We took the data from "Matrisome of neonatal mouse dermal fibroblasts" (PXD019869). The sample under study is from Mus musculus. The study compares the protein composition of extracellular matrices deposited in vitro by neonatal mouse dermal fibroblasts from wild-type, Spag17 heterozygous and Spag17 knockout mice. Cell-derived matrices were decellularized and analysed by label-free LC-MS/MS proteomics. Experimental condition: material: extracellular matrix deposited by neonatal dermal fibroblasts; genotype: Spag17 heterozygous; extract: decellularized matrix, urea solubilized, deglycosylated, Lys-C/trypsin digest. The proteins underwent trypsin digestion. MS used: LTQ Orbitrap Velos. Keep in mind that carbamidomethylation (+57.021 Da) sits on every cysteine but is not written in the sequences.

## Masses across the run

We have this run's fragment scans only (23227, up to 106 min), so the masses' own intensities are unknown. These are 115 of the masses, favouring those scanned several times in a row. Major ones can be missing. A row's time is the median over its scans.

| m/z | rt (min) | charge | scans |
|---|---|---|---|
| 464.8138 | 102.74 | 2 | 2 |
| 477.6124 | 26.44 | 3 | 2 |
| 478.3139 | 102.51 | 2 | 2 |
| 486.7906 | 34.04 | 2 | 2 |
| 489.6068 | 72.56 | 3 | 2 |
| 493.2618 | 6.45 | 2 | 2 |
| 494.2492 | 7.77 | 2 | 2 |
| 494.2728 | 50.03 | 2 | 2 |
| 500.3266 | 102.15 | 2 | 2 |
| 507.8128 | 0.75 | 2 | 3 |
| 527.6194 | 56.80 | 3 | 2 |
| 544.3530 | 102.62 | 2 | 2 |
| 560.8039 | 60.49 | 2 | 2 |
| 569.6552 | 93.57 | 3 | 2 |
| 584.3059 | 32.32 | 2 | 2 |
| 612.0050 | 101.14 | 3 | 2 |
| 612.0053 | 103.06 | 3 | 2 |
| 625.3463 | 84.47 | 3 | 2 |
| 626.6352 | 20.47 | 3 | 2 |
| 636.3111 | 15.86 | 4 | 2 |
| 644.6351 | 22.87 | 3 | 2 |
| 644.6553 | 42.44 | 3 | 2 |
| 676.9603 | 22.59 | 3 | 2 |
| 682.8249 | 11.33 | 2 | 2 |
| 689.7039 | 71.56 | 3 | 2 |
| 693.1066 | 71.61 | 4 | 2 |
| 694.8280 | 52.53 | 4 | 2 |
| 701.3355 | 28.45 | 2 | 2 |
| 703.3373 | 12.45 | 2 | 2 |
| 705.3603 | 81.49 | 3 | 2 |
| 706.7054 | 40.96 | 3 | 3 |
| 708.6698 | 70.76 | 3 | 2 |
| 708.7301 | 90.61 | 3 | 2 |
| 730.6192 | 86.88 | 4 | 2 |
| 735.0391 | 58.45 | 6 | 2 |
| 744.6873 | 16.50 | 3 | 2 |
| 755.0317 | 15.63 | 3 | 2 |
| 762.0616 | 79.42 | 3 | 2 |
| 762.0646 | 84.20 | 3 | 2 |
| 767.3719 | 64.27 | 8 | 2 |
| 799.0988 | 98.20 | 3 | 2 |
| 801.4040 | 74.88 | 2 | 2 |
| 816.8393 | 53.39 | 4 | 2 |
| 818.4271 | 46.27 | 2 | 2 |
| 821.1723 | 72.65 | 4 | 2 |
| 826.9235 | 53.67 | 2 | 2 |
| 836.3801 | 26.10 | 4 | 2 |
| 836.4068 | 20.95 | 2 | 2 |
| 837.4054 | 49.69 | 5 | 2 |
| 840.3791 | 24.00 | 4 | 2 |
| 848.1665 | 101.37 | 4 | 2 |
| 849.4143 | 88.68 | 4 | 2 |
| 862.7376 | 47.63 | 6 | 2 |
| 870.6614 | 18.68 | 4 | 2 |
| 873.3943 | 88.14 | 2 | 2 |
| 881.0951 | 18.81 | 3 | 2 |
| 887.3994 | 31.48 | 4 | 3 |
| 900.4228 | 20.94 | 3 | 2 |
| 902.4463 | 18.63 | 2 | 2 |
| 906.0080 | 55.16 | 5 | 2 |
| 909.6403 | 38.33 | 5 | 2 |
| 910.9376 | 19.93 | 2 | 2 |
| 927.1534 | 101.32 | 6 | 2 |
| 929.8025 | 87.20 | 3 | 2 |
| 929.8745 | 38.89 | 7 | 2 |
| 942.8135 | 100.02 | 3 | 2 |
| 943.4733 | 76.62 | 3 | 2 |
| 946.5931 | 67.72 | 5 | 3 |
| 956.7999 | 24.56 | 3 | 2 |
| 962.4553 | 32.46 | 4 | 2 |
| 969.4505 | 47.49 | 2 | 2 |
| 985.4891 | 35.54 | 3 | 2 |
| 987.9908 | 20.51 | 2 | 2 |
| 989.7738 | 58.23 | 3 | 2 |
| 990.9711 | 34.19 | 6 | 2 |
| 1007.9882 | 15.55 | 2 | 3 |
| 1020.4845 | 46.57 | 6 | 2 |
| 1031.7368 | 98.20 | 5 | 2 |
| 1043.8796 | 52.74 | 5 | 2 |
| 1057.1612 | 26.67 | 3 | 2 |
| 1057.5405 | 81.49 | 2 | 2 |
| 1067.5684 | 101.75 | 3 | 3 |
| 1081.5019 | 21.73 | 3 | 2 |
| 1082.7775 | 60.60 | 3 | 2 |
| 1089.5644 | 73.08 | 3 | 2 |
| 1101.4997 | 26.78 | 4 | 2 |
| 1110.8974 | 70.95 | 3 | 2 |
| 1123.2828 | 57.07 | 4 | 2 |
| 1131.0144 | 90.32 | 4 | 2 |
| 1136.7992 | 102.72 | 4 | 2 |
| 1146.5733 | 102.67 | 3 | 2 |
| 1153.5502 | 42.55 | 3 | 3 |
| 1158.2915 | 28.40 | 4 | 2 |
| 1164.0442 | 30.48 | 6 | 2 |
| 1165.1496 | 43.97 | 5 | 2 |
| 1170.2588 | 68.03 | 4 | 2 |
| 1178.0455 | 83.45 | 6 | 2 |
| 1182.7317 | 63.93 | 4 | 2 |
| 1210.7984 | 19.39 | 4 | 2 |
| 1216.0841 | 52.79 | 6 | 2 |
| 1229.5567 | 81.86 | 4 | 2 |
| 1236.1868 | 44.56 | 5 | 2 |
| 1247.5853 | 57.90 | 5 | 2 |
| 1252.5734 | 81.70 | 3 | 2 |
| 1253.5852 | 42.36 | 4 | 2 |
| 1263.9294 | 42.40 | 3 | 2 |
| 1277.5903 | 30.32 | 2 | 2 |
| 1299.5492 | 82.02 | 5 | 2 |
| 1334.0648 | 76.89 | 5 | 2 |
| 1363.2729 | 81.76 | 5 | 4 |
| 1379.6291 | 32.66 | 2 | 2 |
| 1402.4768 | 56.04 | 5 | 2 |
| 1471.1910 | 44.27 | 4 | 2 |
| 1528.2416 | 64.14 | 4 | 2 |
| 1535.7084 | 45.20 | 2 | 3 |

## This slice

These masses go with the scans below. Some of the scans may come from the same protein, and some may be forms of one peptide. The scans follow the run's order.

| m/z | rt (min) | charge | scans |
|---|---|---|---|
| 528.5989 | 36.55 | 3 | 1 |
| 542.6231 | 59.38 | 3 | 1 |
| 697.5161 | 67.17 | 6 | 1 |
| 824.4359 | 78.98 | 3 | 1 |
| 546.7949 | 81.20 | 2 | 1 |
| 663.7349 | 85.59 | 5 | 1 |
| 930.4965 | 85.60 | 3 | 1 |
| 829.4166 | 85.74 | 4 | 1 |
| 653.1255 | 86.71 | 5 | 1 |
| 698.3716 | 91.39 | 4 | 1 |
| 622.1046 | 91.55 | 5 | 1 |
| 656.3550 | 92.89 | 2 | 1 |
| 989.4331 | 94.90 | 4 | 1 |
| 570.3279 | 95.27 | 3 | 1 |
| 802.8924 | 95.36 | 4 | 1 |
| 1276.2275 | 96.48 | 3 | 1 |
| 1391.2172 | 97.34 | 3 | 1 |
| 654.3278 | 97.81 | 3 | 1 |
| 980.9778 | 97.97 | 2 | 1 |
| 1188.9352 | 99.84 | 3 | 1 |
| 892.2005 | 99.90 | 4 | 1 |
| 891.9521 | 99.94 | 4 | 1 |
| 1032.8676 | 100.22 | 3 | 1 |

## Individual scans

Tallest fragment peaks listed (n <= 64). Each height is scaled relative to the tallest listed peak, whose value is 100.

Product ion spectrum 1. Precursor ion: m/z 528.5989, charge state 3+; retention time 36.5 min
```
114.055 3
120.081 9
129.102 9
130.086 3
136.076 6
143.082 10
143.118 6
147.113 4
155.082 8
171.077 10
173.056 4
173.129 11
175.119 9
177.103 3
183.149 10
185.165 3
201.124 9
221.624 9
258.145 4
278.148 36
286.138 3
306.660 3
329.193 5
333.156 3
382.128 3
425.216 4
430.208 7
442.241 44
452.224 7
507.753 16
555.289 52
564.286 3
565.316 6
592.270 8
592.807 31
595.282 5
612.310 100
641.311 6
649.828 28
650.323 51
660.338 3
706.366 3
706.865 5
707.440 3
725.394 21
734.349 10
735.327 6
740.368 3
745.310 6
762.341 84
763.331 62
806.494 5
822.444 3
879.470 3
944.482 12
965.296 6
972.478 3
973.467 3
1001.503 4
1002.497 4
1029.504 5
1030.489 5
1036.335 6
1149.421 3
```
Putative IDs: {"GDKGDSAVIEGP[+15.9949]P[+15.9949]GPR": "unlikely", "GDKGDSAVEIGP[+15.9949]P[+15.9949]GPR": "unlikely"}
From: Collagen alpha-1(VII) chain (Col7a1, Q63870), if the peptide is right
Marked peaks under the best match: {"171.077": "b4-NH3^2", "173.056": "b2", "175.119": "y1", "221.624": "y4^2", "258.145": "int(SAV)", "278.148": "y5^2", "306.660": "y6^2", "329.193": "y3", "425.216": "y4-NH3", "442.241": "y4", "555.289": "y5", "595.282": "y6-NH3", "612.310": "y6", "706.366": "y14^2"}

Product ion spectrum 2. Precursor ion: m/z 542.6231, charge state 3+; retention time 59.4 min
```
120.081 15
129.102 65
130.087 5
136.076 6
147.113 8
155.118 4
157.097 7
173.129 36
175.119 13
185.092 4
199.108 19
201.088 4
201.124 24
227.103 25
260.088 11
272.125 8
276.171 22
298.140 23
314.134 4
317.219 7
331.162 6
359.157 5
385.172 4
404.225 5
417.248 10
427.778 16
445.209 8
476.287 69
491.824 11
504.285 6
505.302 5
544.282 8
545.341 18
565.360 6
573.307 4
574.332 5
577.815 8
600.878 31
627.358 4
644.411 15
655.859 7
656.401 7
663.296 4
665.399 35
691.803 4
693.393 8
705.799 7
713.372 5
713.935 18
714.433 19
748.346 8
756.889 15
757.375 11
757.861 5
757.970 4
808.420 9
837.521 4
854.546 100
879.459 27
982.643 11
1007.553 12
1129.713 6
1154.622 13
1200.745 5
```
Putative IDs: {"LSDGVFKADTFQGLK": "confident"}
From: Prolargin (Prelp, Q9JK53)
Marked peaks: {"120.081": "F immonium", "129.102": "y1-H2O", "130.087": "y1-NH3", "147.113": "y1", "173.129": "a2", "201.124": "b2", "260.088": "int(SDG)", "272.125": "int(DGV)", "298.140": "b3-H2O", "317.219": "y3", "359.157": "int(SDGV)", "504.285": "y9^2", "577.815": "y10^2", "655.859": "y12^2", "693.393": "y6", "713.372": "y13^2", "756.889": "y14^2", "808.420": "y7", "879.459": "y8", "1007.553": "y9", "1154.622": "y10"}
Likely interfering peptide: ISPEAFKPLVKLER (3+, m/z 542.99): y1 175.119, y3 417.248, y4 545.341, y5 644.411, y7 854.546, y8 982.643, y9 1129.713, y10 1200.745

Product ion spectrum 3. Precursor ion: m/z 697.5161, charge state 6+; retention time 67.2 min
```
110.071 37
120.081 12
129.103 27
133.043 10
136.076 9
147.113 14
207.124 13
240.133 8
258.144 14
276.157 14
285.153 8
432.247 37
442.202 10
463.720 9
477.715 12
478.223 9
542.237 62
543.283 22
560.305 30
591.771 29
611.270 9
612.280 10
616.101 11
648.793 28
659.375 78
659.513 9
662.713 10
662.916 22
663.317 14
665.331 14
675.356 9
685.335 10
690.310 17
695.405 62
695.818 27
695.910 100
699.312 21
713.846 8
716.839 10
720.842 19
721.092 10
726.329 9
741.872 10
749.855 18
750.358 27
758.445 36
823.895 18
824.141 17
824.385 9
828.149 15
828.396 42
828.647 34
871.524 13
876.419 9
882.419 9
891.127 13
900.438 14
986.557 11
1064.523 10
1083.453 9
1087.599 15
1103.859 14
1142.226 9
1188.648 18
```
Putative IDs: {"KGCQHSQGAEVNTISEHTETLHLSPHITTDLVVQGVEK": "confident"}
From: Thrombospondin-2 (Thbs2, Q03350)
Marked peaks: {"110.071": "H immonium", "129.103": "y1-H2O", "133.043": "C(cam) immonium", "147.113": "y1", "258.144": "y2-H2O", "276.157": "y2", "432.247": "y4", "442.202": "b8^2", "477.715": "b9^2", "542.237": "b10^2", "543.283": "y5-NH3", "560.305": "y5", "591.771": "b11^2", "611.270": "b5", "648.793": "b12^2", "659.375": "y6", "662.713": "y18^3", "665.331": "int(PHITTD)", "690.310": "b13-H2O^2", "699.312": "b13^2", "758.445": "y7", "871.524": "y8", "882.419": "b24^3", "986.557": "y9", "1083.453": "b10", "1087.599": "y10", "1103.859": "b30^3", "1188.648": "y11"}

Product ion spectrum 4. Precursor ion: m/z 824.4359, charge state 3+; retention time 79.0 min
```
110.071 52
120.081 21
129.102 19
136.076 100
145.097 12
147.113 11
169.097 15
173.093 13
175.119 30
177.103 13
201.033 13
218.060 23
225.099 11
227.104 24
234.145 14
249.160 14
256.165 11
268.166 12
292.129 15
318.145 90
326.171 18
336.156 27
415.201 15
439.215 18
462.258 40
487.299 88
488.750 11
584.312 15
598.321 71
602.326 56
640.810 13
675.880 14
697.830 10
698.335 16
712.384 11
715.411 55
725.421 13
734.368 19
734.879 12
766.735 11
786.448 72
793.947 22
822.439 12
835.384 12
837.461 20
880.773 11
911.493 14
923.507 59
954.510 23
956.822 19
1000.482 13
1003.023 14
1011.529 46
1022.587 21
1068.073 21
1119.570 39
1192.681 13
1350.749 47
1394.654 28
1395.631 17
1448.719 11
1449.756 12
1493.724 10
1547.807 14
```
Putative IDs: {"ATYLNSFSHVGTGIVHAIN[+0.9840]NVVR at M+1": "probable"}
From: Collagen alpha-2(VI) chain (Col6a2, Q02788)
Marked peaks: {"110.071": "H immonium", "120.081": "F immonium", "136.076": "Y immonium", "145.097": "a2", "173.093": "b2", "175.119": "y1", "225.099": "int(SH)", "318.145": "b3-H2O", "336.156": "b3", "462.258": "y8^2", "487.299": "y4", "602.326": "y5", "675.880": "y13^2", "712.384": "y20^3", "715.411": "y6", "766.735": "y21^3", "786.448": "y7", "793.947": "y15^2", "837.461": "y16^2", "923.507": "y8", "954.510": "y18^2", "1003.023": "y19-NH3^2", "1011.529": "y19^2", "1068.073": "y20^2", "1192.681": "y11", "1350.749": "y13", "1448.719": "b14"}

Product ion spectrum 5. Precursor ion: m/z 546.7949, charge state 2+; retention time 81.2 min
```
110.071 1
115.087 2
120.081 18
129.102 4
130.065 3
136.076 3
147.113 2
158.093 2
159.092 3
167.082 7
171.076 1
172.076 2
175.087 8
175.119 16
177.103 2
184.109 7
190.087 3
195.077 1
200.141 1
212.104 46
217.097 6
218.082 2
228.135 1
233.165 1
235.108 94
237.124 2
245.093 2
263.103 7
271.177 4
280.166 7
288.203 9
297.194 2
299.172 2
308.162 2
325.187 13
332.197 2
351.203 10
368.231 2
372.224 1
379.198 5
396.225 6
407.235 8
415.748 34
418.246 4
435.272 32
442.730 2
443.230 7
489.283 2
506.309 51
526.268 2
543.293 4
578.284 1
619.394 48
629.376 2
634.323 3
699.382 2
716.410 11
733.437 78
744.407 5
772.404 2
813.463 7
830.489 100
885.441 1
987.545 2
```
Putative IDs: {"DFPNLAFIR": "confident"}
From: Prolargin (Prelp, Q9JK53)
Marked peaks: {"120.081": "F immonium", "158.093": "y1-NH3", "175.119": "y1", "184.109": "int(PN-CO)", "200.141": "int(NL-CO)", "212.104": "int(PN)", "228.135": "int(NL)", "235.108": "a2", "245.093": "b2-H2O", "263.103": "b2", "271.177": "y2-NH3", "288.203": "y2", "299.172": "int(NLA)", "325.187": "int(PNL)", "332.197": "int(LAF)", "396.225": "int(PNLA)", "407.235": "y7-NH3^2", "415.748": "y7^2", "418.246": "y3-NH3", "435.272": "y3", "489.283": "y8^2", "506.309": "y4", "543.293": "int(PNLAF)", "619.394": "y5", "716.410": "y6-NH3", "733.437": "y6", "813.463": "y7-NH3", "830.489": "y7"}

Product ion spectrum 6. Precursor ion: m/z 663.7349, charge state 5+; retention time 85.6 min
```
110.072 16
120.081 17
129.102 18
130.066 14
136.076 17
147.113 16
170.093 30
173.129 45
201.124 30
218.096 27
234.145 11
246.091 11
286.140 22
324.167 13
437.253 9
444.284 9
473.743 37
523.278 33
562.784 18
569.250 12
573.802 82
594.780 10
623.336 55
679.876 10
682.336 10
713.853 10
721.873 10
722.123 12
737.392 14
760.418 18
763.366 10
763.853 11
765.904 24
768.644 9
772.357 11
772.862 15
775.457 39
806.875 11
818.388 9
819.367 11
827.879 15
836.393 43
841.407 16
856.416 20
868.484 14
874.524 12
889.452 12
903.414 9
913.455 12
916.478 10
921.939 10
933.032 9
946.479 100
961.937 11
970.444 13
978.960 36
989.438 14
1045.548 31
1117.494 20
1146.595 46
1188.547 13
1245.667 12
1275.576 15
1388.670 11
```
Putative IDs: {"NMSVHLSPCFRDVQIGDIVTVGECRPLSK": "confident"}
From: Small ribosomal subunit protein uS17 (Rps11, P62281)
Marked peaks: {"110.072": "H immonium", "120.081": "F immonium", "129.102": "y1-H2O", "147.113": "y1", "173.129": "int(LS-CO)", "201.124": "int(LS)", "218.096": "a2", "234.145": "y2", "246.091": "b2", "286.140": "int(IGD)", "324.167": "int(SVH)", "437.253": "int(SVHL)", "444.284": "y4", "473.743": "y8^2", "523.278": "y9^2", "569.250": "b5", "573.802": "y10^2", "623.336": "y11^2", "679.876": "y12^2", "682.336": "b6", "737.392": "y13^2", "760.418": "y6", "763.853": "b13-NH3^2", "765.904": "y14^2", "772.357": "b13^2", "772.862": "b13^2+i", "827.879": "b14-NH3^2", "836.393": "b14^2", "889.452": "y7", "946.479": "y8", "970.444": "b17-NH3^2", "978.960": "b17^2", "1045.548": "y9", "1146.595": "y10", "1245.667": "y11"}

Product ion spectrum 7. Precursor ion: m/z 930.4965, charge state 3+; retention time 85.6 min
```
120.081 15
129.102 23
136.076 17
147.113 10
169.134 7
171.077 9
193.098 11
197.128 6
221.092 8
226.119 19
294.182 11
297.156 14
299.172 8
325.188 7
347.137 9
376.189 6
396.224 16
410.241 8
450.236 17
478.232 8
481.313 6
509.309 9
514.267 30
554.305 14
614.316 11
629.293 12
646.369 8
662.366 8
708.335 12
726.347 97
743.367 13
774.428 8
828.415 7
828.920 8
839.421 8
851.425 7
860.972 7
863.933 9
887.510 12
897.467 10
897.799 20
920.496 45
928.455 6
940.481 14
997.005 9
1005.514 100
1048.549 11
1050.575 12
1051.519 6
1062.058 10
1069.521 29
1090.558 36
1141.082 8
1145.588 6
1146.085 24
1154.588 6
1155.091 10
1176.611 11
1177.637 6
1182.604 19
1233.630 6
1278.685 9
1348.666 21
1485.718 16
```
Putative IDs: {"VPQAIHQLYLDSNKIETIPN[+0.9840]GYFK": "confident"}
From: Prolargin (Prelp, Q9JK53)
Marked peaks: {"120.081": "F immonium", "129.102": "y1-H2O", "136.076": "Y immonium", "147.113": "y1", "169.134": "a2", "193.098": "int(GY-CO)", "197.128": "b2", "221.092": "int(GY)", "226.119": "int(PQ)", "294.182": "y2", "297.156": "int(PQA)", "325.188": "b3", "396.224": "b4", "410.241": "int(PQAI)", "481.313": "a5", "509.309": "b5", "514.267": "y4", "629.293": "y5", "646.369": "b6", "726.347": "y6", "774.428": "b7", "860.972": "b15^2", "887.510": "b8", "897.467": "y23^3", "897.799": "y23^3+i", "940.481": "y8", "1050.575": "b9", "1051.519": "y9-H2O", "1069.521": "y9", "1141.082": "y19^2", "1182.604": "y10", "1278.685": "b11"}

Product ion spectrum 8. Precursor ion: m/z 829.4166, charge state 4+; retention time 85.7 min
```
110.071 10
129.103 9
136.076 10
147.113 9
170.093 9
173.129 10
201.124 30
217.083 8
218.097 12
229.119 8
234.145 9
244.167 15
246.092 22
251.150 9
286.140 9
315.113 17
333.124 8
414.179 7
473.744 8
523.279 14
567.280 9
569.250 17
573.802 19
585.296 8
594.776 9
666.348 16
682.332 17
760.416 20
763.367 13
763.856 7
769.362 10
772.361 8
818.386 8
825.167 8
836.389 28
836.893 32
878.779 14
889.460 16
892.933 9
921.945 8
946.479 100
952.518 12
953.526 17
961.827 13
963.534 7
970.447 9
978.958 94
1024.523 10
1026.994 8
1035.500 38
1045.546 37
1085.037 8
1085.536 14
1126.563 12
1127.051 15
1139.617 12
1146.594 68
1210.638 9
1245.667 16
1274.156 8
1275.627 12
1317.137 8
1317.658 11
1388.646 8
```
The same neutral mass as scan 6, in a different charge state and at about the same time. Shared peaks include scan 6's y7, y8, y8^2, y9, y9^2, y10, y10^2 and y11.
Putative IDs: {"NMSVHLSPCFRDVQIGDIVTVGECRPLSK": "confident"}
From: Small ribosomal subunit protein uS17 (Rps11, P62281)
Marked peaks: {"110.071": "H immonium", "129.103": "y1-H2O", "147.113": "y1", "173.129": "int(LS-CO)", "201.124": "int(LS)", "218.097": "a2", "229.119": "int(DI)", "234.145": "y2", "246.092": "b2", "251.150": "int(HL)", "286.140": "int(IGD)", "315.113": "b3-H2O", "333.124": "b3", "414.179": "b4-H2O", "473.744": "y8^2", "523.279": "y9^2", "569.250": "b5", "573.802": "y10^2", "682.332": "b6", "760.416": "y6", "763.856": "b13-NH3^2", "769.362": "b7", "772.361": "b13^2", "825.167": "prec-NH3^4", "836.389": "b14^2", "836.893": "b14^2+i", "889.460": "y7", "892.933": "b15^2", "946.479": "y8", "961.827": "y25^3", "970.447": "b17-NH3^2", "978.958": "b17^2", "1026.994": "b18-NH3^2", "1035.500": "b18^2", "1045.546": "y9", "1085.037": "b19^2", "1085.536": "b19^2+i", "1126.563": "b20-H2O^2", "1127.051": "b20-NH3^2", "1146.594": "y10", "1245.667": "y11"}

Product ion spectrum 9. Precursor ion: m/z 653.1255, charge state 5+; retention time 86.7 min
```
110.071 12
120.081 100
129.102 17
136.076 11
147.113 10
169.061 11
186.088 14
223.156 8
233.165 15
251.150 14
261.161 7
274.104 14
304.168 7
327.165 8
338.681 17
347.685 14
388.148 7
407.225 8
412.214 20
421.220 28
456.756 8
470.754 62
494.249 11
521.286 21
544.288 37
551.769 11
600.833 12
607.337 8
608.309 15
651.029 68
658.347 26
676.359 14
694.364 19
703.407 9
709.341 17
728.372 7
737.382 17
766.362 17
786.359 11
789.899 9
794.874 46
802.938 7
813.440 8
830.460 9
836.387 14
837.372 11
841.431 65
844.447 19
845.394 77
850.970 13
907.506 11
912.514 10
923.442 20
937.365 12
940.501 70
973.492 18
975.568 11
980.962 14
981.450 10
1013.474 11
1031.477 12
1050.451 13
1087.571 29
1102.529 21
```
Putative IDs: {"RHAELSFVFLTDGVTGNDSLEESVHSMRK": "confident"}
From: Collagen alpha-2(VI) chain (Col6a2, Q02788)
Marked peaks: {"110.071": "H immonium", "120.081": "F immonium", "129.102": "y1-H2O", "147.113": "y1", "233.165": "int(FL-CO)", "261.161": "int(FL)", "274.104": "int(TDG)", "304.168": "b5^2", "338.681": "b6-H2O^2", "347.685": "b6^2", "388.148": "int(TGND)", "412.214": "b7-H2O^2", "421.220": "b7^2", "470.754": "b8^2", "494.249": "b4", "521.286": "y4", "544.288": "b9^2", "551.769": "y9^2", "600.833": "b10^2", "607.337": "b5", "608.309": "y10^2", "658.347": "y5", "676.359": "b6-H2O", "694.364": "b6", "709.341": "y12^2", "728.372": "b13-H2O^2", "737.382": "b13^2", "766.362": "y13^2", "786.359": "y14-NH3^2", "794.874": "y14^2", "813.440": "a7", "836.387": "y15-H2O^2", "841.431": "b7", "844.447": "y7", "845.394": "y15^2", "923.442": "y17^2", "940.501": "b8", "973.492": "y8", "980.962": "y18^2", "1031.477": "y19^2", "1087.571": "b9", "1102.529": "y9"}

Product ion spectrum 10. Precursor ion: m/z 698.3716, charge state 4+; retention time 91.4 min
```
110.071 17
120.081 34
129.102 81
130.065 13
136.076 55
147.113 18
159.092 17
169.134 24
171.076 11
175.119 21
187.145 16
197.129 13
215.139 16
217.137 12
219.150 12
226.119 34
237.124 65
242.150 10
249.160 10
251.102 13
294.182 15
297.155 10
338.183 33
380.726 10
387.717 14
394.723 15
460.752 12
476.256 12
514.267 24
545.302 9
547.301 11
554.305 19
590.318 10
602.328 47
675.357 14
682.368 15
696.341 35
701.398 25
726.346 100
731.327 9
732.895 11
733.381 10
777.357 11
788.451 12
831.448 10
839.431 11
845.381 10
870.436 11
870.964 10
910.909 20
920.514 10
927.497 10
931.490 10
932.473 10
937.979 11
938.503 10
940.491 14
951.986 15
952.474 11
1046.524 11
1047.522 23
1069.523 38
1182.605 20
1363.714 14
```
Putative IDs: {"VPQAIHQLYLDSNKIETIPN[+0.9840]GYFK at M+1": "probable"}
From: Prolargin (Prelp, Q9JK53)
Marked peaks: {"110.071": "H immonium", "120.081": "F immonium", "129.102": "y1-H2O", "136.076": "Y immonium", "147.113": "y1", "169.134": "a2", "197.129": "b2", "294.182": "y2", "297.155": "int(PQA)", "387.717": "b7^2", "514.267": "y4", "547.301": "int(PQAIH)", "675.357": "int(PQAIHQ)", "726.346": "y6", "839.431": "y7", "951.986": "y16^2", "1069.523": "y9", "1182.605": "y10"}

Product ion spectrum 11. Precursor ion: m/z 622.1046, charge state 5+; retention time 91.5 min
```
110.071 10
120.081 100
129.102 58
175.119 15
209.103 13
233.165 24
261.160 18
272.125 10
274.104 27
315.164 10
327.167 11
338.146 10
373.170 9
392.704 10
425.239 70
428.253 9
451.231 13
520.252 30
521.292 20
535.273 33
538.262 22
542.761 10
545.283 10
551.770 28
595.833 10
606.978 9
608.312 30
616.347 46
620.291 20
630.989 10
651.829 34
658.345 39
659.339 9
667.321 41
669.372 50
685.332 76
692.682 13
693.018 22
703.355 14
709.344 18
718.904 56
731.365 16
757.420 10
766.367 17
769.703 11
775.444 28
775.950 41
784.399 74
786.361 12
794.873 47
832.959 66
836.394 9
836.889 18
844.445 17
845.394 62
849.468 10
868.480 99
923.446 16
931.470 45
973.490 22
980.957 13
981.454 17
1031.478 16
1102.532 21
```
Putative IDs: {"HAELSFVFLTDGVTGNDSLEESVHSMRK at M+1": "confident"}
From: Collagen alpha-2(VI) chain (Col6a2, Q02788)
Marked peaks: {"110.071": "H immonium", "120.081": "F immonium", "129.102": "y1-H2O", "209.103": "b2", "233.165": "int(FL-CO)", "261.160": "int(FL)", "272.125": "int(DGV)", "274.104": "int(TDG)", "338.146": "b3", "373.170": "int(TDGV)", "392.704": "b7^2", "451.231": "b4", "520.252": "b5-H2O", "521.292": "y4", "538.262": "b5", "542.761": "y9-H2O^2", "551.770": "y9^2", "608.312": "y10^2", "651.829": "y11^2", "658.345": "y5", "667.321": "b6-H2O", "685.332": "b6", "709.344": "y12^2", "757.420": "y6", "766.367": "y13^2", "784.399": "b7", "786.361": "y14-NH3^2", "794.873": "y14^2", "836.889": "y15-NH3^2", "844.445": "y7", "845.394": "y15^2", "923.446": "y17^2", "931.470": "b8", "973.490": "y8", "980.957": "y18^2", "981.454": "y18^2+i", "1031.478": "y19^2", "1102.532": "y9"}

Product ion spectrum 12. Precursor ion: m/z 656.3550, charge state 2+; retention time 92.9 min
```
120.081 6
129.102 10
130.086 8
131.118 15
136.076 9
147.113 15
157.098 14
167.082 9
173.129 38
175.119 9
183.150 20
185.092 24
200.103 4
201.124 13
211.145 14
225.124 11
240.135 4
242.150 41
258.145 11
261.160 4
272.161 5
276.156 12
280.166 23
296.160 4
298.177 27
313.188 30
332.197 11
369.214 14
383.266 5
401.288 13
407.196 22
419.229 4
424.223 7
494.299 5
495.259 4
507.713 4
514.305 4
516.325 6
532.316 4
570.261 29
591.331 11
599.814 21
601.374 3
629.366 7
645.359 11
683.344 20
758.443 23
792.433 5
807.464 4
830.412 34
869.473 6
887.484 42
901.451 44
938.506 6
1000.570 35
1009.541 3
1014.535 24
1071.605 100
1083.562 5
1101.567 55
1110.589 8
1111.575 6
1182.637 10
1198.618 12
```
Putative IDs: {"LPSLAFLYMEK": "confident"}
From: Prolargin (Prelp, Q9JK53)
Marked peaks: {"120.081": "F immonium", "129.102": "y1-H2O", "130.086": "y1-NH3", "136.076": "Y immonium", "147.113": "y1", "157.098": "int(PS-CO)", "167.082": "int(PS-H2O)", "173.129": "int(SL-CO)", "183.150": "a2", "185.092": "int(PS)", "201.124": "int(SL)", "211.145": "b2", "258.145": "y2-H2O", "261.160": "int(FL)", "272.161": "int(SLA)", "276.156": "y2", "280.166": "b3-H2O", "298.177": "b3", "332.197": "int(LAF)", "369.214": "int(PSLA)", "407.196": "y3", "419.229": "int(SLAF)", "424.223": "int(FLY)", "495.259": "int(AFLY)", "570.261": "y4", "599.814": "y10^2", "601.374": "a6", "629.366": "b6", "683.344": "y5", "830.412": "y6", "901.451": "y7", "1014.535": "y8", "1083.562": "y9-H2O", "1101.567": "y9", "1198.618": "y10"}
Likely interfering peptide: IQAIELEDLLR (2+, m/z 656.88): y1 175.119, b2 242.150, b3 313.188, y3 401.288, y5 645.359, y6 758.443, y7 887.484, y8 1000.570, y9 1071.605

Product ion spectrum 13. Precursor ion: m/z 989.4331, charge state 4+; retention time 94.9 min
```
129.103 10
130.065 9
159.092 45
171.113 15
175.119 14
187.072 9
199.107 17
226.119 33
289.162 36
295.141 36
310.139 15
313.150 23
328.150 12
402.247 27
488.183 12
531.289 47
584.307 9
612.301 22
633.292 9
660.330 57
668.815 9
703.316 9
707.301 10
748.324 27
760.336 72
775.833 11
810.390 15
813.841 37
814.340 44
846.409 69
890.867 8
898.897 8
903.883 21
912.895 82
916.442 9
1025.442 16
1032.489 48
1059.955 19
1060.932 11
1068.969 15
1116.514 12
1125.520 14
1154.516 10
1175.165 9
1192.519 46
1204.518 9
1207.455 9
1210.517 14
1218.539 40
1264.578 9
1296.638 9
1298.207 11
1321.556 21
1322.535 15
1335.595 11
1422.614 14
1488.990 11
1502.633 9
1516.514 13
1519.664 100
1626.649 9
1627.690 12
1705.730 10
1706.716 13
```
Putative IDs: {"KEGSDRQWNYACMPTPQSLGEPTECWWEEINR": "confident"}
From: Dermatopontin (Dpt, Q9QZZ6)
Marked peaks: {"159.092": "W immonium", "171.113": "int(LG)", "175.119": "y1", "187.072": "int(EG)", "199.107": "int(PT)", "226.119": "int(PQ)", "289.162": "y2", "295.141": "int(PQS-H2O)", "310.139": "int(EPT-H2O)", "313.150": "int(PQS)", "328.150": "int(EPT)", "402.247": "y3", "488.183": "int(PTEC)", "531.289": "y4", "612.301": "int(PQSLGE)", "660.330": "y5", "748.324": "b12^2", "760.336": "y11^2", "813.841": "b13^2", "814.340": "b13^2+i", "846.409": "y6", "903.883": "b15-H2O^2", "912.895": "b15^2", "1025.442": "b17^2", "1032.489": "y7", "1059.955": "b18-H2O^2", "1068.969": "b18^2", "1116.514": "y18^2", "1125.520": "b19^2", "1192.519": "y8", "1218.539": "b21^2", "1264.578": "b10", "1321.556": "y9", "1335.595": "b11", "1422.614": "y10", "1502.633": "y11-NH3", "1519.664": "y11", "1705.730": "y13", "1706.716": "b14-NH3"}

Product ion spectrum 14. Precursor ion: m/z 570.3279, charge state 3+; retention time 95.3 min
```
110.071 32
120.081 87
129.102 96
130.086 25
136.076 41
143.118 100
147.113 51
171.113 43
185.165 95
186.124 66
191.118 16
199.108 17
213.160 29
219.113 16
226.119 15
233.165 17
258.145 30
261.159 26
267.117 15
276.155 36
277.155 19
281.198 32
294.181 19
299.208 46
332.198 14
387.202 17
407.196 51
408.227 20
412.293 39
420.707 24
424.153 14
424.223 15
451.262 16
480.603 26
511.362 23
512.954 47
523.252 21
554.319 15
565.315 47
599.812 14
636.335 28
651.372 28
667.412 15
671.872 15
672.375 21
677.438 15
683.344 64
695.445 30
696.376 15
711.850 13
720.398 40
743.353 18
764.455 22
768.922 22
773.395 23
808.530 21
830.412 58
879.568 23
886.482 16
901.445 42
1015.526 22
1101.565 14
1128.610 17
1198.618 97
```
Compared with scan 12, the neutral mass is about 397.27 Da heavier. Recurring here: that scan's y2, y3, y5, y6, y7, y9, y10 and y10^2. Shifted by that mass: scan 12's b3 to 695.445 (b7 here).
Putative IDs: {"VLGKLPSLAFLYMEK": "confident"}
From: Prolargin (Prelp, Q9JK53)
Marked peaks: {"120.081": "F immonium", "129.102": "y1-H2O", "130.086": "y1-NH3", "136.076": "Y immonium", "147.113": "y1", "185.165": "a2", "186.124": "int(GK)", "191.118": "int(AF-CO)", "213.160": "b2", "219.113": "int(AF)", "233.165": "int(FL-CO)", "258.145": "y2-H2O", "261.159": "int(FL)", "276.155": "y2", "277.155": "int(LY)", "299.208": "int(LGK)", "332.198": "int(LAF)", "407.196": "y3", "412.293": "int(LGKL)", "424.153": "int(YME)", "424.223": "int(FLY)", "480.603": "y12^3", "511.362": "b5", "599.812": "y10^2", "677.438": "b7-H2O", "683.344": "y5", "695.445": "b7", "720.398": "y12^2", "808.530": "b8", "830.412": "y6", "879.568": "b9", "901.445": "y7", "1101.565": "y9", "1198.618": "y10"}
Likely interfering peptide: GLPPTLLELHLDFNK (3+, m/z 569.65): b2 171.113, y3 408.227, y4 523.252, y5 636.335, y6 773.395, y7 886.482, y8 1015.526, y9 1128.610

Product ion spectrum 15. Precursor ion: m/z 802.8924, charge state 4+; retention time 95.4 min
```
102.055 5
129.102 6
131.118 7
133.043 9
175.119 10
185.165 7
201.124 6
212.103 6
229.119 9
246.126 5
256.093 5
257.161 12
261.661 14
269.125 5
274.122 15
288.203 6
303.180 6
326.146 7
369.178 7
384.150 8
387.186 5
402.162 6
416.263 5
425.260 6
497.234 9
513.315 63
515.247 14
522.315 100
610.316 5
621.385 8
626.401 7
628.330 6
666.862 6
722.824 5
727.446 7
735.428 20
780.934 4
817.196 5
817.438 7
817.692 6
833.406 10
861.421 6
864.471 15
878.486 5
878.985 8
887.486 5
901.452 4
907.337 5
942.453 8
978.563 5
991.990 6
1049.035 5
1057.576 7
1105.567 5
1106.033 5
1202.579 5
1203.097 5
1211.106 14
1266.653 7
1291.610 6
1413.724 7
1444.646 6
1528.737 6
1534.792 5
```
Putative IDs: {"IN[+0.9840]GTQICPNNLVAFHDFSSDLENVPHLR": "confident"}
From: Prolargin (Prelp, Q9JK53)
Marked peaks: {"102.055": "E immonium", "133.043": "C(cam) immonium", "175.119": "y1", "201.124": "a2", "212.103": "int(PN)", "229.119": "b2", "246.126": "int(IC-CO)", "261.661": "y4^2", "274.122": "int(IC)", "288.203": "y2", "326.146": "int(PNN)", "369.178": "b4-H2O", "387.186": "b4", "402.162": "int(N[+0.9840]GTQ)", "425.260": "y3", "497.234": "b5-H2O", "515.247": "b5", "522.315": "y4", "610.316": "b6-H2O", "621.385": "y5", "628.330": "b6", "735.428": "y6", "833.406": "y14^2", "864.471": "y7", "942.453": "y16^2", "991.990": "y17^2", "1105.567": "y19^2", "1202.579": "y21-NH3^2", "1211.106": "y21^2", "1266.653": "y11", "1413.724": "y12", "1528.737": "y13"}

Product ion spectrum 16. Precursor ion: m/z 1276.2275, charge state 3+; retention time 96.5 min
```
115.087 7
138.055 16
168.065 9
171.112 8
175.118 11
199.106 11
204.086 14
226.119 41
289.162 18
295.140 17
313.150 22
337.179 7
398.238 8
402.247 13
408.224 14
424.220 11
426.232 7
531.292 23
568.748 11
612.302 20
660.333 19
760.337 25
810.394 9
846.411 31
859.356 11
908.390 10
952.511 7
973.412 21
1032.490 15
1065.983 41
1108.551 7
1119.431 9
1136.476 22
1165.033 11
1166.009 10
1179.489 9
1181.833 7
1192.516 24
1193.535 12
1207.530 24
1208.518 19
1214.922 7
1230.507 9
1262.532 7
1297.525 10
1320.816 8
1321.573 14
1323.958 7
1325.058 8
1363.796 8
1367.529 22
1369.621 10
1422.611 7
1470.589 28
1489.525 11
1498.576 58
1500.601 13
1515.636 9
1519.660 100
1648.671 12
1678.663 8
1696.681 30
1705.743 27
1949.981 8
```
Compared with scan 13, the neutral mass is about 128.04 Da lighter. Shared peaks include scan 13's y6, y7, y8, y9, y10, y11, y11^2 and y13. Shifted by that mass: scan 13's b11 to 1207.530 (b10 here).
Putative IDs: {"EGSDRQWNYACMPTPQSLGEPTECWWEEINR": "probable"}
From: Dermatopontin (Dpt, Q9QZZ6)
Marked peaks: {"171.112": "int(LG)", "175.118": "y1", "199.106": "int(PT)", "226.119": "int(PQ)", "289.162": "y2", "295.140": "int(PQS-H2O)", "313.150": "int(PQS)", "402.247": "y3", "424.220": "int(PTPQ)", "426.232": "int(PQSL)", "531.292": "y4", "568.748": "b9^2", "612.302": "int(PQSLGE)", "660.333": "y5", "760.337": "y11^2", "846.411": "y6", "859.356": "b7", "973.412": "b8", "1032.490": "y7", "1065.983": "y17^2", "1119.431": "b9-NH3", "1136.476": "b9", "1165.033": "y19^2", "1192.516": "y8", "1207.530": "b10", "1321.573": "y9", "1367.529": "b11", "1422.611": "y10", "1470.589": "a12", "1498.576": "b12", "1519.660": "y11", "1648.671": "b27^2", "1678.663": "b14-H2O", "1696.681": "b14", "1705.743": "y13"}

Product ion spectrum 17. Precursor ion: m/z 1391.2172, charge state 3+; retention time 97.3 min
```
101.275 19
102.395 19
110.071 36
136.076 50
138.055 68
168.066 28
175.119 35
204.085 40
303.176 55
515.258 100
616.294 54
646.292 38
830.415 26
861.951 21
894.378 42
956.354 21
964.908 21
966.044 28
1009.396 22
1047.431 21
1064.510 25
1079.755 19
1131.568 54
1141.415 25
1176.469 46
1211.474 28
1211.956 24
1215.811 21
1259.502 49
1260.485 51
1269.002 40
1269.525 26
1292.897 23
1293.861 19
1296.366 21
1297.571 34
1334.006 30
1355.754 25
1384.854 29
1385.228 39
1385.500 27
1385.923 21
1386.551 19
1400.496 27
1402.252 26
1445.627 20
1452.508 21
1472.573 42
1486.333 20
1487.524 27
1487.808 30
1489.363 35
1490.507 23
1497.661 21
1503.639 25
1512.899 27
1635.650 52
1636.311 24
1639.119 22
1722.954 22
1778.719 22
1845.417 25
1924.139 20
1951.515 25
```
Putative IDs: {"RCPYSCWMTTEYPSHYGEDMDMISYDYDFYMR at M+2": "probable"}
From: Dermatopontin (Dpt, Q9QZZ6)
Marked peaks: {"110.071": "H immonium", "136.076": "Y immonium", "175.119": "y1", "616.294": "y4", "894.378": "y6", "1009.396": "y7", "1141.415": "b8", "1259.502": "y9", "1334.006": "b21^2", "1384.854": "prec-NH3^3", "1472.573": "b11", "1503.639": "y11", "1635.650": "b12"}

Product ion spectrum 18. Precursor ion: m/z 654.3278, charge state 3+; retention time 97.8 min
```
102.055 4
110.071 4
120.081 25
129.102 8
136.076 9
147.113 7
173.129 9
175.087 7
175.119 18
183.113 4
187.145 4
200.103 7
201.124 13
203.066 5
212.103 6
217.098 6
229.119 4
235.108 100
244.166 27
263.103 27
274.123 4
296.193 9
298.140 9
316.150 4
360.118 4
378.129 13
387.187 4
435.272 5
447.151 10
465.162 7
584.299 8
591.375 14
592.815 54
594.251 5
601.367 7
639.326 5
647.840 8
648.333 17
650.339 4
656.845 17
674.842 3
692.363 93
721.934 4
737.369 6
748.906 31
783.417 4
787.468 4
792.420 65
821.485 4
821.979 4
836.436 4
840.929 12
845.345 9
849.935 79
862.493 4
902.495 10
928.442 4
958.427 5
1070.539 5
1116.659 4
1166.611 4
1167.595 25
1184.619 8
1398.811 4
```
Putative IDs: {"DFDSLAQPSFFDRFIR": "confident"}
From: Collagen alpha-2(VI) chain (Col6a2, Q02788)
Marked peaks: {"120.081": "F immonium", "173.129": "int(SL-CO)", "175.119": "y1", "183.113": "int(SL-H2O)", "200.103": "int(AQ)", "201.124": "int(SL)", "203.066": "int(DS)", "235.108": "a2", "263.103": "b2", "296.193": "y4^2", "298.140": "int(DSL-H2O)", "316.150": "int(DSL)", "360.118": "b3-H2O", "378.129": "b3", "387.187": "int(DSLA)", "435.272": "y3", "447.151": "b4-H2O", "465.162": "b4", "584.299": "y9-NH3^2", "591.375": "y4", "592.815": "y9^2", "647.840": "y10-H2O^2", "648.333": "y10-NH3^2", "656.845": "y10^2", "692.363": "y11^2", "748.906": "y12^2", "783.417": "y13-H2O^2", "792.420": "y13^2", "836.436": "y6-NH3", "840.929": "y14-H2O^2", "849.935": "y14^2", "1070.539": "y8-NH3", "1166.611": "y9-H2O", "1167.595": "y9-NH3", "1184.619": "y9"}

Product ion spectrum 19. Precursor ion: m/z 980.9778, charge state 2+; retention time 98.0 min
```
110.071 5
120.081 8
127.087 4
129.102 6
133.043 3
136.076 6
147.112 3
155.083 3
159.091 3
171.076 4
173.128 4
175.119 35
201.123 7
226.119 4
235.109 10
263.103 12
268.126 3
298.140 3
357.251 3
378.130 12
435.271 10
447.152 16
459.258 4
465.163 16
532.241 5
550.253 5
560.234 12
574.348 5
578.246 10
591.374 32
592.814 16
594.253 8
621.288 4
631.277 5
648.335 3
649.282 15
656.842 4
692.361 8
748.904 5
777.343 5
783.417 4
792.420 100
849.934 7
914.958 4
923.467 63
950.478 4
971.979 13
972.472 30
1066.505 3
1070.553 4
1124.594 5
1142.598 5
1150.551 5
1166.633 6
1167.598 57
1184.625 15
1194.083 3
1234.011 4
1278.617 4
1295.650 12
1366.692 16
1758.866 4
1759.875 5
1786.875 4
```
The same neutral mass as scan 18, in a different charge state and at about the same time. Recurring here: scan 18's y4, y9, y9^2, y10^2, y11^2, y12^2, y13^2 and y14^2.
Putative IDs: {"DFDSLAQPSFFDRFIR": "confident"}
From: Collagen alpha-2(VI) chain (Col6a2, Q02788)
Marked peaks: {"120.081": "F immonium", "173.128": "int(SL-CO)", "175.119": "y1", "201.123": "int(SL)", "226.119": "int(QP)", "235.109": "a2", "263.103": "b2", "378.130": "b3", "435.271": "y3", "447.152": "b4-H2O", "465.163": "b4", "550.253": "a5", "560.234": "b5-H2O", "574.348": "y4-NH3", "578.246": "b5", "591.374": "y4", "592.814": "y9^2", "594.253": "int(PSFFD)", "621.288": "a6", "631.277": "b6-H2O", "648.335": "y10-NH3^2", "649.282": "b6", "656.842": "y10^2", "692.361": "y11^2", "748.904": "y12^2", "777.343": "b7", "783.417": "y13-H2O^2", "792.420": "y13^2", "849.934": "y14^2", "914.958": "y15-NH3^2", "923.467": "y15^2", "971.979": "prec-H2O^2", "972.472": "prec-NH3^2", "1167.598": "y9-NH3", "1184.625": "y9", "1295.650": "y10-NH3", "1366.692": "y11-NH3"}

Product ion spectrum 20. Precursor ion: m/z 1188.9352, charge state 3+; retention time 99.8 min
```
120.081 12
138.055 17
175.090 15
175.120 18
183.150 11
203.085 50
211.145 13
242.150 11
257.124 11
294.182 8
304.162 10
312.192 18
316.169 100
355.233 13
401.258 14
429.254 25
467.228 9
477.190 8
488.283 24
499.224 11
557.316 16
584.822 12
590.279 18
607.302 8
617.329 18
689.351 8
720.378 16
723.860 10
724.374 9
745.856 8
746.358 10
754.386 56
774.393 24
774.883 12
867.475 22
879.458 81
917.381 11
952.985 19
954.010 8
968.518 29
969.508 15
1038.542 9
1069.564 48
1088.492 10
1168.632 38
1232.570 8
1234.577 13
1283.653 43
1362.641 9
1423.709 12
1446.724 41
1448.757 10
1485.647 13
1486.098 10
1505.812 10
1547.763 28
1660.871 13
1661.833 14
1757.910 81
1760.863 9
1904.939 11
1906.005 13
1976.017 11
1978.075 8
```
Putative IDs: {"MALLQYGSQNQQQVAFPLTYN[+0.9840]VTTIHEALER": "confident"}
From: Collagen alpha-2(VI) chain (Col6a2, Q02788)
Marked peaks: {"120.081": "F immonium", "175.090": "a2", "175.120": "y1", "183.150": "int(PL-CO)", "203.085": "b2", "211.145": "int(PL)", "242.150": "int(LQ)", "257.124": "int(QQ)", "294.182": "int(PLT-H2O)", "304.162": "y2", "312.192": "int(PLT)", "316.169": "b3", "355.233": "int(LLQ)", "401.258": "a4", "429.254": "b4", "488.283": "y4", "499.224": "int(QNQQ)", "557.316": "b5", "584.822": "y10^2", "590.279": "int(PLTYN[+0.9840])", "617.329": "y5", "689.351": "int(PLTYN[+0.9840]V)", "720.378": "b6", "723.860": "y12^2", "754.386": "y6", "774.393": "y13^2", "867.475": "y7", "879.458": "y15^2", "952.985": "y16^2", "968.518": "y8", "1069.564": "y9", "1168.632": "y10", "1234.577": "b11", "1283.653": "y11", "1362.641": "b12", "1446.724": "y12", "1547.763": "y13", "1660.871": "y14", "1757.910": "y15", "1904.939": "b17", "1976.017": "y17"}

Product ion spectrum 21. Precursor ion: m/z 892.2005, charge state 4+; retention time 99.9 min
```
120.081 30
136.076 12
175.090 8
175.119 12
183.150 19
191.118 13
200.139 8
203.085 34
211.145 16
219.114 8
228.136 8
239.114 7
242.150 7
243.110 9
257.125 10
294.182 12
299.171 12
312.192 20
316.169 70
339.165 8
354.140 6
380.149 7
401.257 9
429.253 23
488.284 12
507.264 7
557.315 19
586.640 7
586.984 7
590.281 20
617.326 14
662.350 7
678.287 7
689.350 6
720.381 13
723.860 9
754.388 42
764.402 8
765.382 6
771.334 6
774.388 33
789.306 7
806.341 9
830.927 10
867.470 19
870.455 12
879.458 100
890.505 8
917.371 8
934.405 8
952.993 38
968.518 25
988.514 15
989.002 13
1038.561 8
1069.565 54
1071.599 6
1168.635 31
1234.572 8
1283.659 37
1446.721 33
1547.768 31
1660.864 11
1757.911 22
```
Putative IDs: {"MALLQYGSQNQQQVAFPLTYN[+0.9840]VTTIHEALER at M+1": "likely"}
From: Collagen alpha-2(VI) chain (Col6a2, Q02788), if the peptide is right
Marked peaks: {"120.081": "F immonium", "136.076": "Y immonium", "175.090": "a2", "175.119": "y1", "183.150": "int(PL-CO)", "191.118": "int(AF-CO)", "200.139": "int(QV-CO)", "203.085": "b2", "211.145": "int(PL)", "219.114": "int(AF)", "228.136": "int(QV)", "242.150": "int(LQ)", "243.110": "int(QN)", "257.125": "int(QQ)", "294.182": "int(PLT-H2O)", "299.171": "int(QVA)", "312.192": "int(PLT)", "316.169": "b3", "380.149": "int(TYN[+0.9840])", "401.257": "a4", "429.253": "b4", "488.284": "y4", "557.315": "b5", "586.640": "y15^3", "590.281": "int(PLTYN[+0.9840])", "617.326": "y5", "689.350": "int(PLTYN[+0.9840]V)", "720.381": "b6", "723.860": "y12^2", "754.388": "y6", "765.382": "y13-H2O^2", "774.388": "y13^2", "830.927": "y14^2", "867.470": "y7", "870.455": "y15-H2O^2", "879.458": "y15^2", "952.993": "y16^2", "968.518": "y8", "988.514": "y17^2", "1069.565": "y9", "1168.635": "y10", "1283.659": "y11", "1446.721": "y12", "1547.768": "y13", "1660.864": "y14", "1757.911": "y15"}

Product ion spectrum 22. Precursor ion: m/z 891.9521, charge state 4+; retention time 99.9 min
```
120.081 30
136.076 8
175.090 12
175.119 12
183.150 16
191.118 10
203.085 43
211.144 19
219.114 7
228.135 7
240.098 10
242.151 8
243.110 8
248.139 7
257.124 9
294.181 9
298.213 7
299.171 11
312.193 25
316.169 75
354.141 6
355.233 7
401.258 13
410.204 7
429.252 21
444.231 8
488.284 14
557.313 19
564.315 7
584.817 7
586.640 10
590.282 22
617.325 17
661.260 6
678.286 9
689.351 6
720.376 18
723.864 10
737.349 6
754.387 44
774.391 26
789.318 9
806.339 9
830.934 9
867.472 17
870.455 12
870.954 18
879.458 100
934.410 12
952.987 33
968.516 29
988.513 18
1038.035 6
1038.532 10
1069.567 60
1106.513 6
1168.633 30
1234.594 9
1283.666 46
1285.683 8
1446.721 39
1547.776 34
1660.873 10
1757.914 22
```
Same neutral mass as scan 20, in a different charge state and at about the same time. Shared peaks include that scan's y12, y12^2, y13, y13^2, y14, y15, y15^2 and y16^2.
Putative IDs: {"MALLQYGSQNQQQVAFPLTYN[+0.9840]VTTIHEALER": "confident"}
From: Collagen alpha-2(VI) chain (Col6a2, Q02788)
Marked peaks: {"120.081": "F immonium", "136.076": "Y immonium", "175.090": "a2", "175.119": "y1", "183.150": "int(PL-CO)", "191.118": "int(AF-CO)", "203.085": "b2", "211.144": "int(PL)", "219.114": "int(AF)", "228.135": "int(QV)", "242.151": "int(LQ)", "243.110": "int(QN)", "257.124": "int(QQ)", "294.181": "int(PLT-H2O)", "298.213": "int(ALL)", "299.171": "int(QVA)", "312.193": "int(PLT)", "316.169": "b3", "355.233": "int(LLQ)", "401.258": "a4", "429.252": "b4", "488.284": "y4", "557.313": "b5", "584.817": "y10^2", "586.640": "y15^3", "590.282": "int(PLTYN[+0.9840])", "617.325": "y5", "689.351": "int(PLTYN[+0.9840]V)", "720.376": "b6", "723.864": "y12^2", "737.349": "y6-NH3", "754.387": "y6", "774.391": "y13^2", "830.934": "y14^2", "867.472": "y7", "870.455": "y15-H2O^2", "870.954": "y15-NH3^2", "879.458": "y15^2", "952.987": "y16^2", "968.516": "y8", "988.513": "y17^2", "1038.035": "y18^2", "1038.532": "y18^2+i", "1069.567": "y9", "1168.633": "y10", "1234.594": "b11", "1283.666": "y11", "1446.721": "y12", "1547.776": "y13", "1660.873": "y14", "1757.914": "y15"}

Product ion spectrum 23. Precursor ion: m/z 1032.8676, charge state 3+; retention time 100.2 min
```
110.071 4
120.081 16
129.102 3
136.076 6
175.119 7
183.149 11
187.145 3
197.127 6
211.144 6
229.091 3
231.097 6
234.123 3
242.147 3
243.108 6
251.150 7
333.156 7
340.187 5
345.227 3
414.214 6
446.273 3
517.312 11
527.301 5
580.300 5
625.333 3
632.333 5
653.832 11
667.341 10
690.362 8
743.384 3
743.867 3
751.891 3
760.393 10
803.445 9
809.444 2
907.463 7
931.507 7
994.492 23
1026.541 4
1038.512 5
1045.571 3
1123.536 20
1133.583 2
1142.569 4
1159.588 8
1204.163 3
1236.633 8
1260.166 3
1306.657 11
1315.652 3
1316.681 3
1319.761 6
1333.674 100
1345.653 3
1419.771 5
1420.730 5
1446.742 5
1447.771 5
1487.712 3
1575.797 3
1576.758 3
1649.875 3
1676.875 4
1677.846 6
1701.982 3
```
Putative IDs: {"IHYLYLQNNFITELPLESFQN[+0.9840]ATGLR at M+1": "probable"}
From: Prolargin (Prelp, Q9JK53)
Marked peaks: {"110.071": "H immonium", "120.081": "F immonium", "136.076": "Y immonium", "175.119": "y1", "183.149": "int(LP-CO)", "211.144": "int(LP)", "229.091": "int(NN)", "231.097": "int(TE)", "243.108": "int(QN)", "251.150": "b2", "340.187": "int(ELP)", "345.227": "y3", "414.214": "b3", "446.273": "y4", "517.312": "y5", "527.301": "b4", "580.300": "b9^2", "632.333": "y6", "653.832": "b10^2", "667.341": "y12^2", "690.362": "b5", "751.891": "b12-H2O^2", "760.393": "y7", "803.445": "b6", "907.463": "y8", "931.507": "b7", "994.492": "y9", "1026.541": "prec-H2O^3", "1123.536": "y10", "1142.569": "b9-NH3", "1159.588": "b9", "1236.633": "y11", "1306.657": "b10", "1315.652": "y12-H2O", "1333.674": "y12", "1446.742": "y13", "1575.797": "y14", "1676.875": "y15"}

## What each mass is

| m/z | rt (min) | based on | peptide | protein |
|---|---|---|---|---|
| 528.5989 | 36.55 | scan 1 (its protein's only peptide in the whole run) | GDKGDSAVIEGP[+15.9949]P[+15.9949]GPR (only a guess) | Col7a1, if the peptide is right (rests on one peptide) |
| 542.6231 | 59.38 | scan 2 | LSDGVFKADTFQGLK | Prelp |
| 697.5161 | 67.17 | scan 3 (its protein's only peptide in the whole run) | KGCQHSQGAEVNTISEHTETLHLSPHITTDLVVQGVEK | Thbs2 (rests on one peptide) |
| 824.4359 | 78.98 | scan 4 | ATYLNSFSHVGTGIVHAIN[+0.9840]NVVR at M+1 | Col6a2 |
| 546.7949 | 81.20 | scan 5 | DFPNLAFIR | Prelp |
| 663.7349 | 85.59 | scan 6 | NMSVHLSPCFRDVQIGDIVTVGECRPLSK | Rps11 |
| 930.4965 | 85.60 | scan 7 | VPQAIHQLYLDSNKIETIPN[+0.9840]GYFK | Prelp |
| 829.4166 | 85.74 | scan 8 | NMSVHLSPCFRDVQIGDIVTVGECRPLSK | Rps11 |
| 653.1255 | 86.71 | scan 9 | RHAELSFVFLTDGVTGNDSLEESVHSMRK | Col6a2 |
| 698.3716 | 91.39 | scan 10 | VPQAIHQLYLDSNKIETIPN[+0.9840]GYFK at M+1 | Prelp |
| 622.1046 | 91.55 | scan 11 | HAELSFVFLTDGVTGNDSLEESVHSMRK at M+1 | Col6a2 |
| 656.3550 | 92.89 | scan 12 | LPSLAFLYMEK | Prelp |
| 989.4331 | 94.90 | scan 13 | KEGSDRQWNYACMPTPQSLGEPTECWWEEINR | Dpt |
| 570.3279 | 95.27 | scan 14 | VLGKLPSLAFLYMEK | Prelp |
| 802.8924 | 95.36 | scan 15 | IN[+0.9840]GTQICPNNLVAFHDFSSDLENVPHLR | Prelp |
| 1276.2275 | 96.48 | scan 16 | EGSDRQWNYACMPTPQSLGEPTECWWEEINR | Dpt |
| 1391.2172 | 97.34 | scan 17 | RCPYSCWMTTEYPSHYGEDMDMISYDYDFYMR at M+2 | Dpt |
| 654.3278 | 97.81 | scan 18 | DFDSLAQPSFFDRFIR | Col6a2 |
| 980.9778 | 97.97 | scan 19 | DFDSLAQPSFFDRFIR | Col6a2 |
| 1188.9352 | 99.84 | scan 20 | MALLQYGSQNQQQVAFPLTYN[+0.9840]VTTIHEALER | Col6a2 |
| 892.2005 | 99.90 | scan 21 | MALLQYGSQNQQQVAFPLTYN[+0.9840]VTTIHEALER at M+1 (uncertain) | Col6a2, if the peptide is right |
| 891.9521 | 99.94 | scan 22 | MALLQYGSQNQQQVAFPLTYN[+0.9840]VTTIHEALER | Col6a2 |
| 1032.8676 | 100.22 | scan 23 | IHYLYLQNNFITELPLESFQN[+0.9840]ATGLR at M+1 | Prelp |

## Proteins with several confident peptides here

- Scans 2, 5, 7, 10, 12, 14, 15 and 23: 7 peptides of Prolargin (Prelp, Q9JK53). These scans cover residues 100-125, 141-155, 203-217, 236-268 and 322-349 of its 378 residues.
- Scans 4, 9, 11, 18, 19, 20 and 22: 5 peptides of Collagen alpha-2(VI) chain (Col6a2, Q02788). These scans cover residues 892-945, 953-981 and 1016-1031 of its 1034 residues. Scan 21 may belong here too.
- Scans 13, 16 and 17: 3 peptides of Dermatopontin (Dpt, Q9QZZ6). These scans cover residues 66-97 and 138-169 of its 201 residues.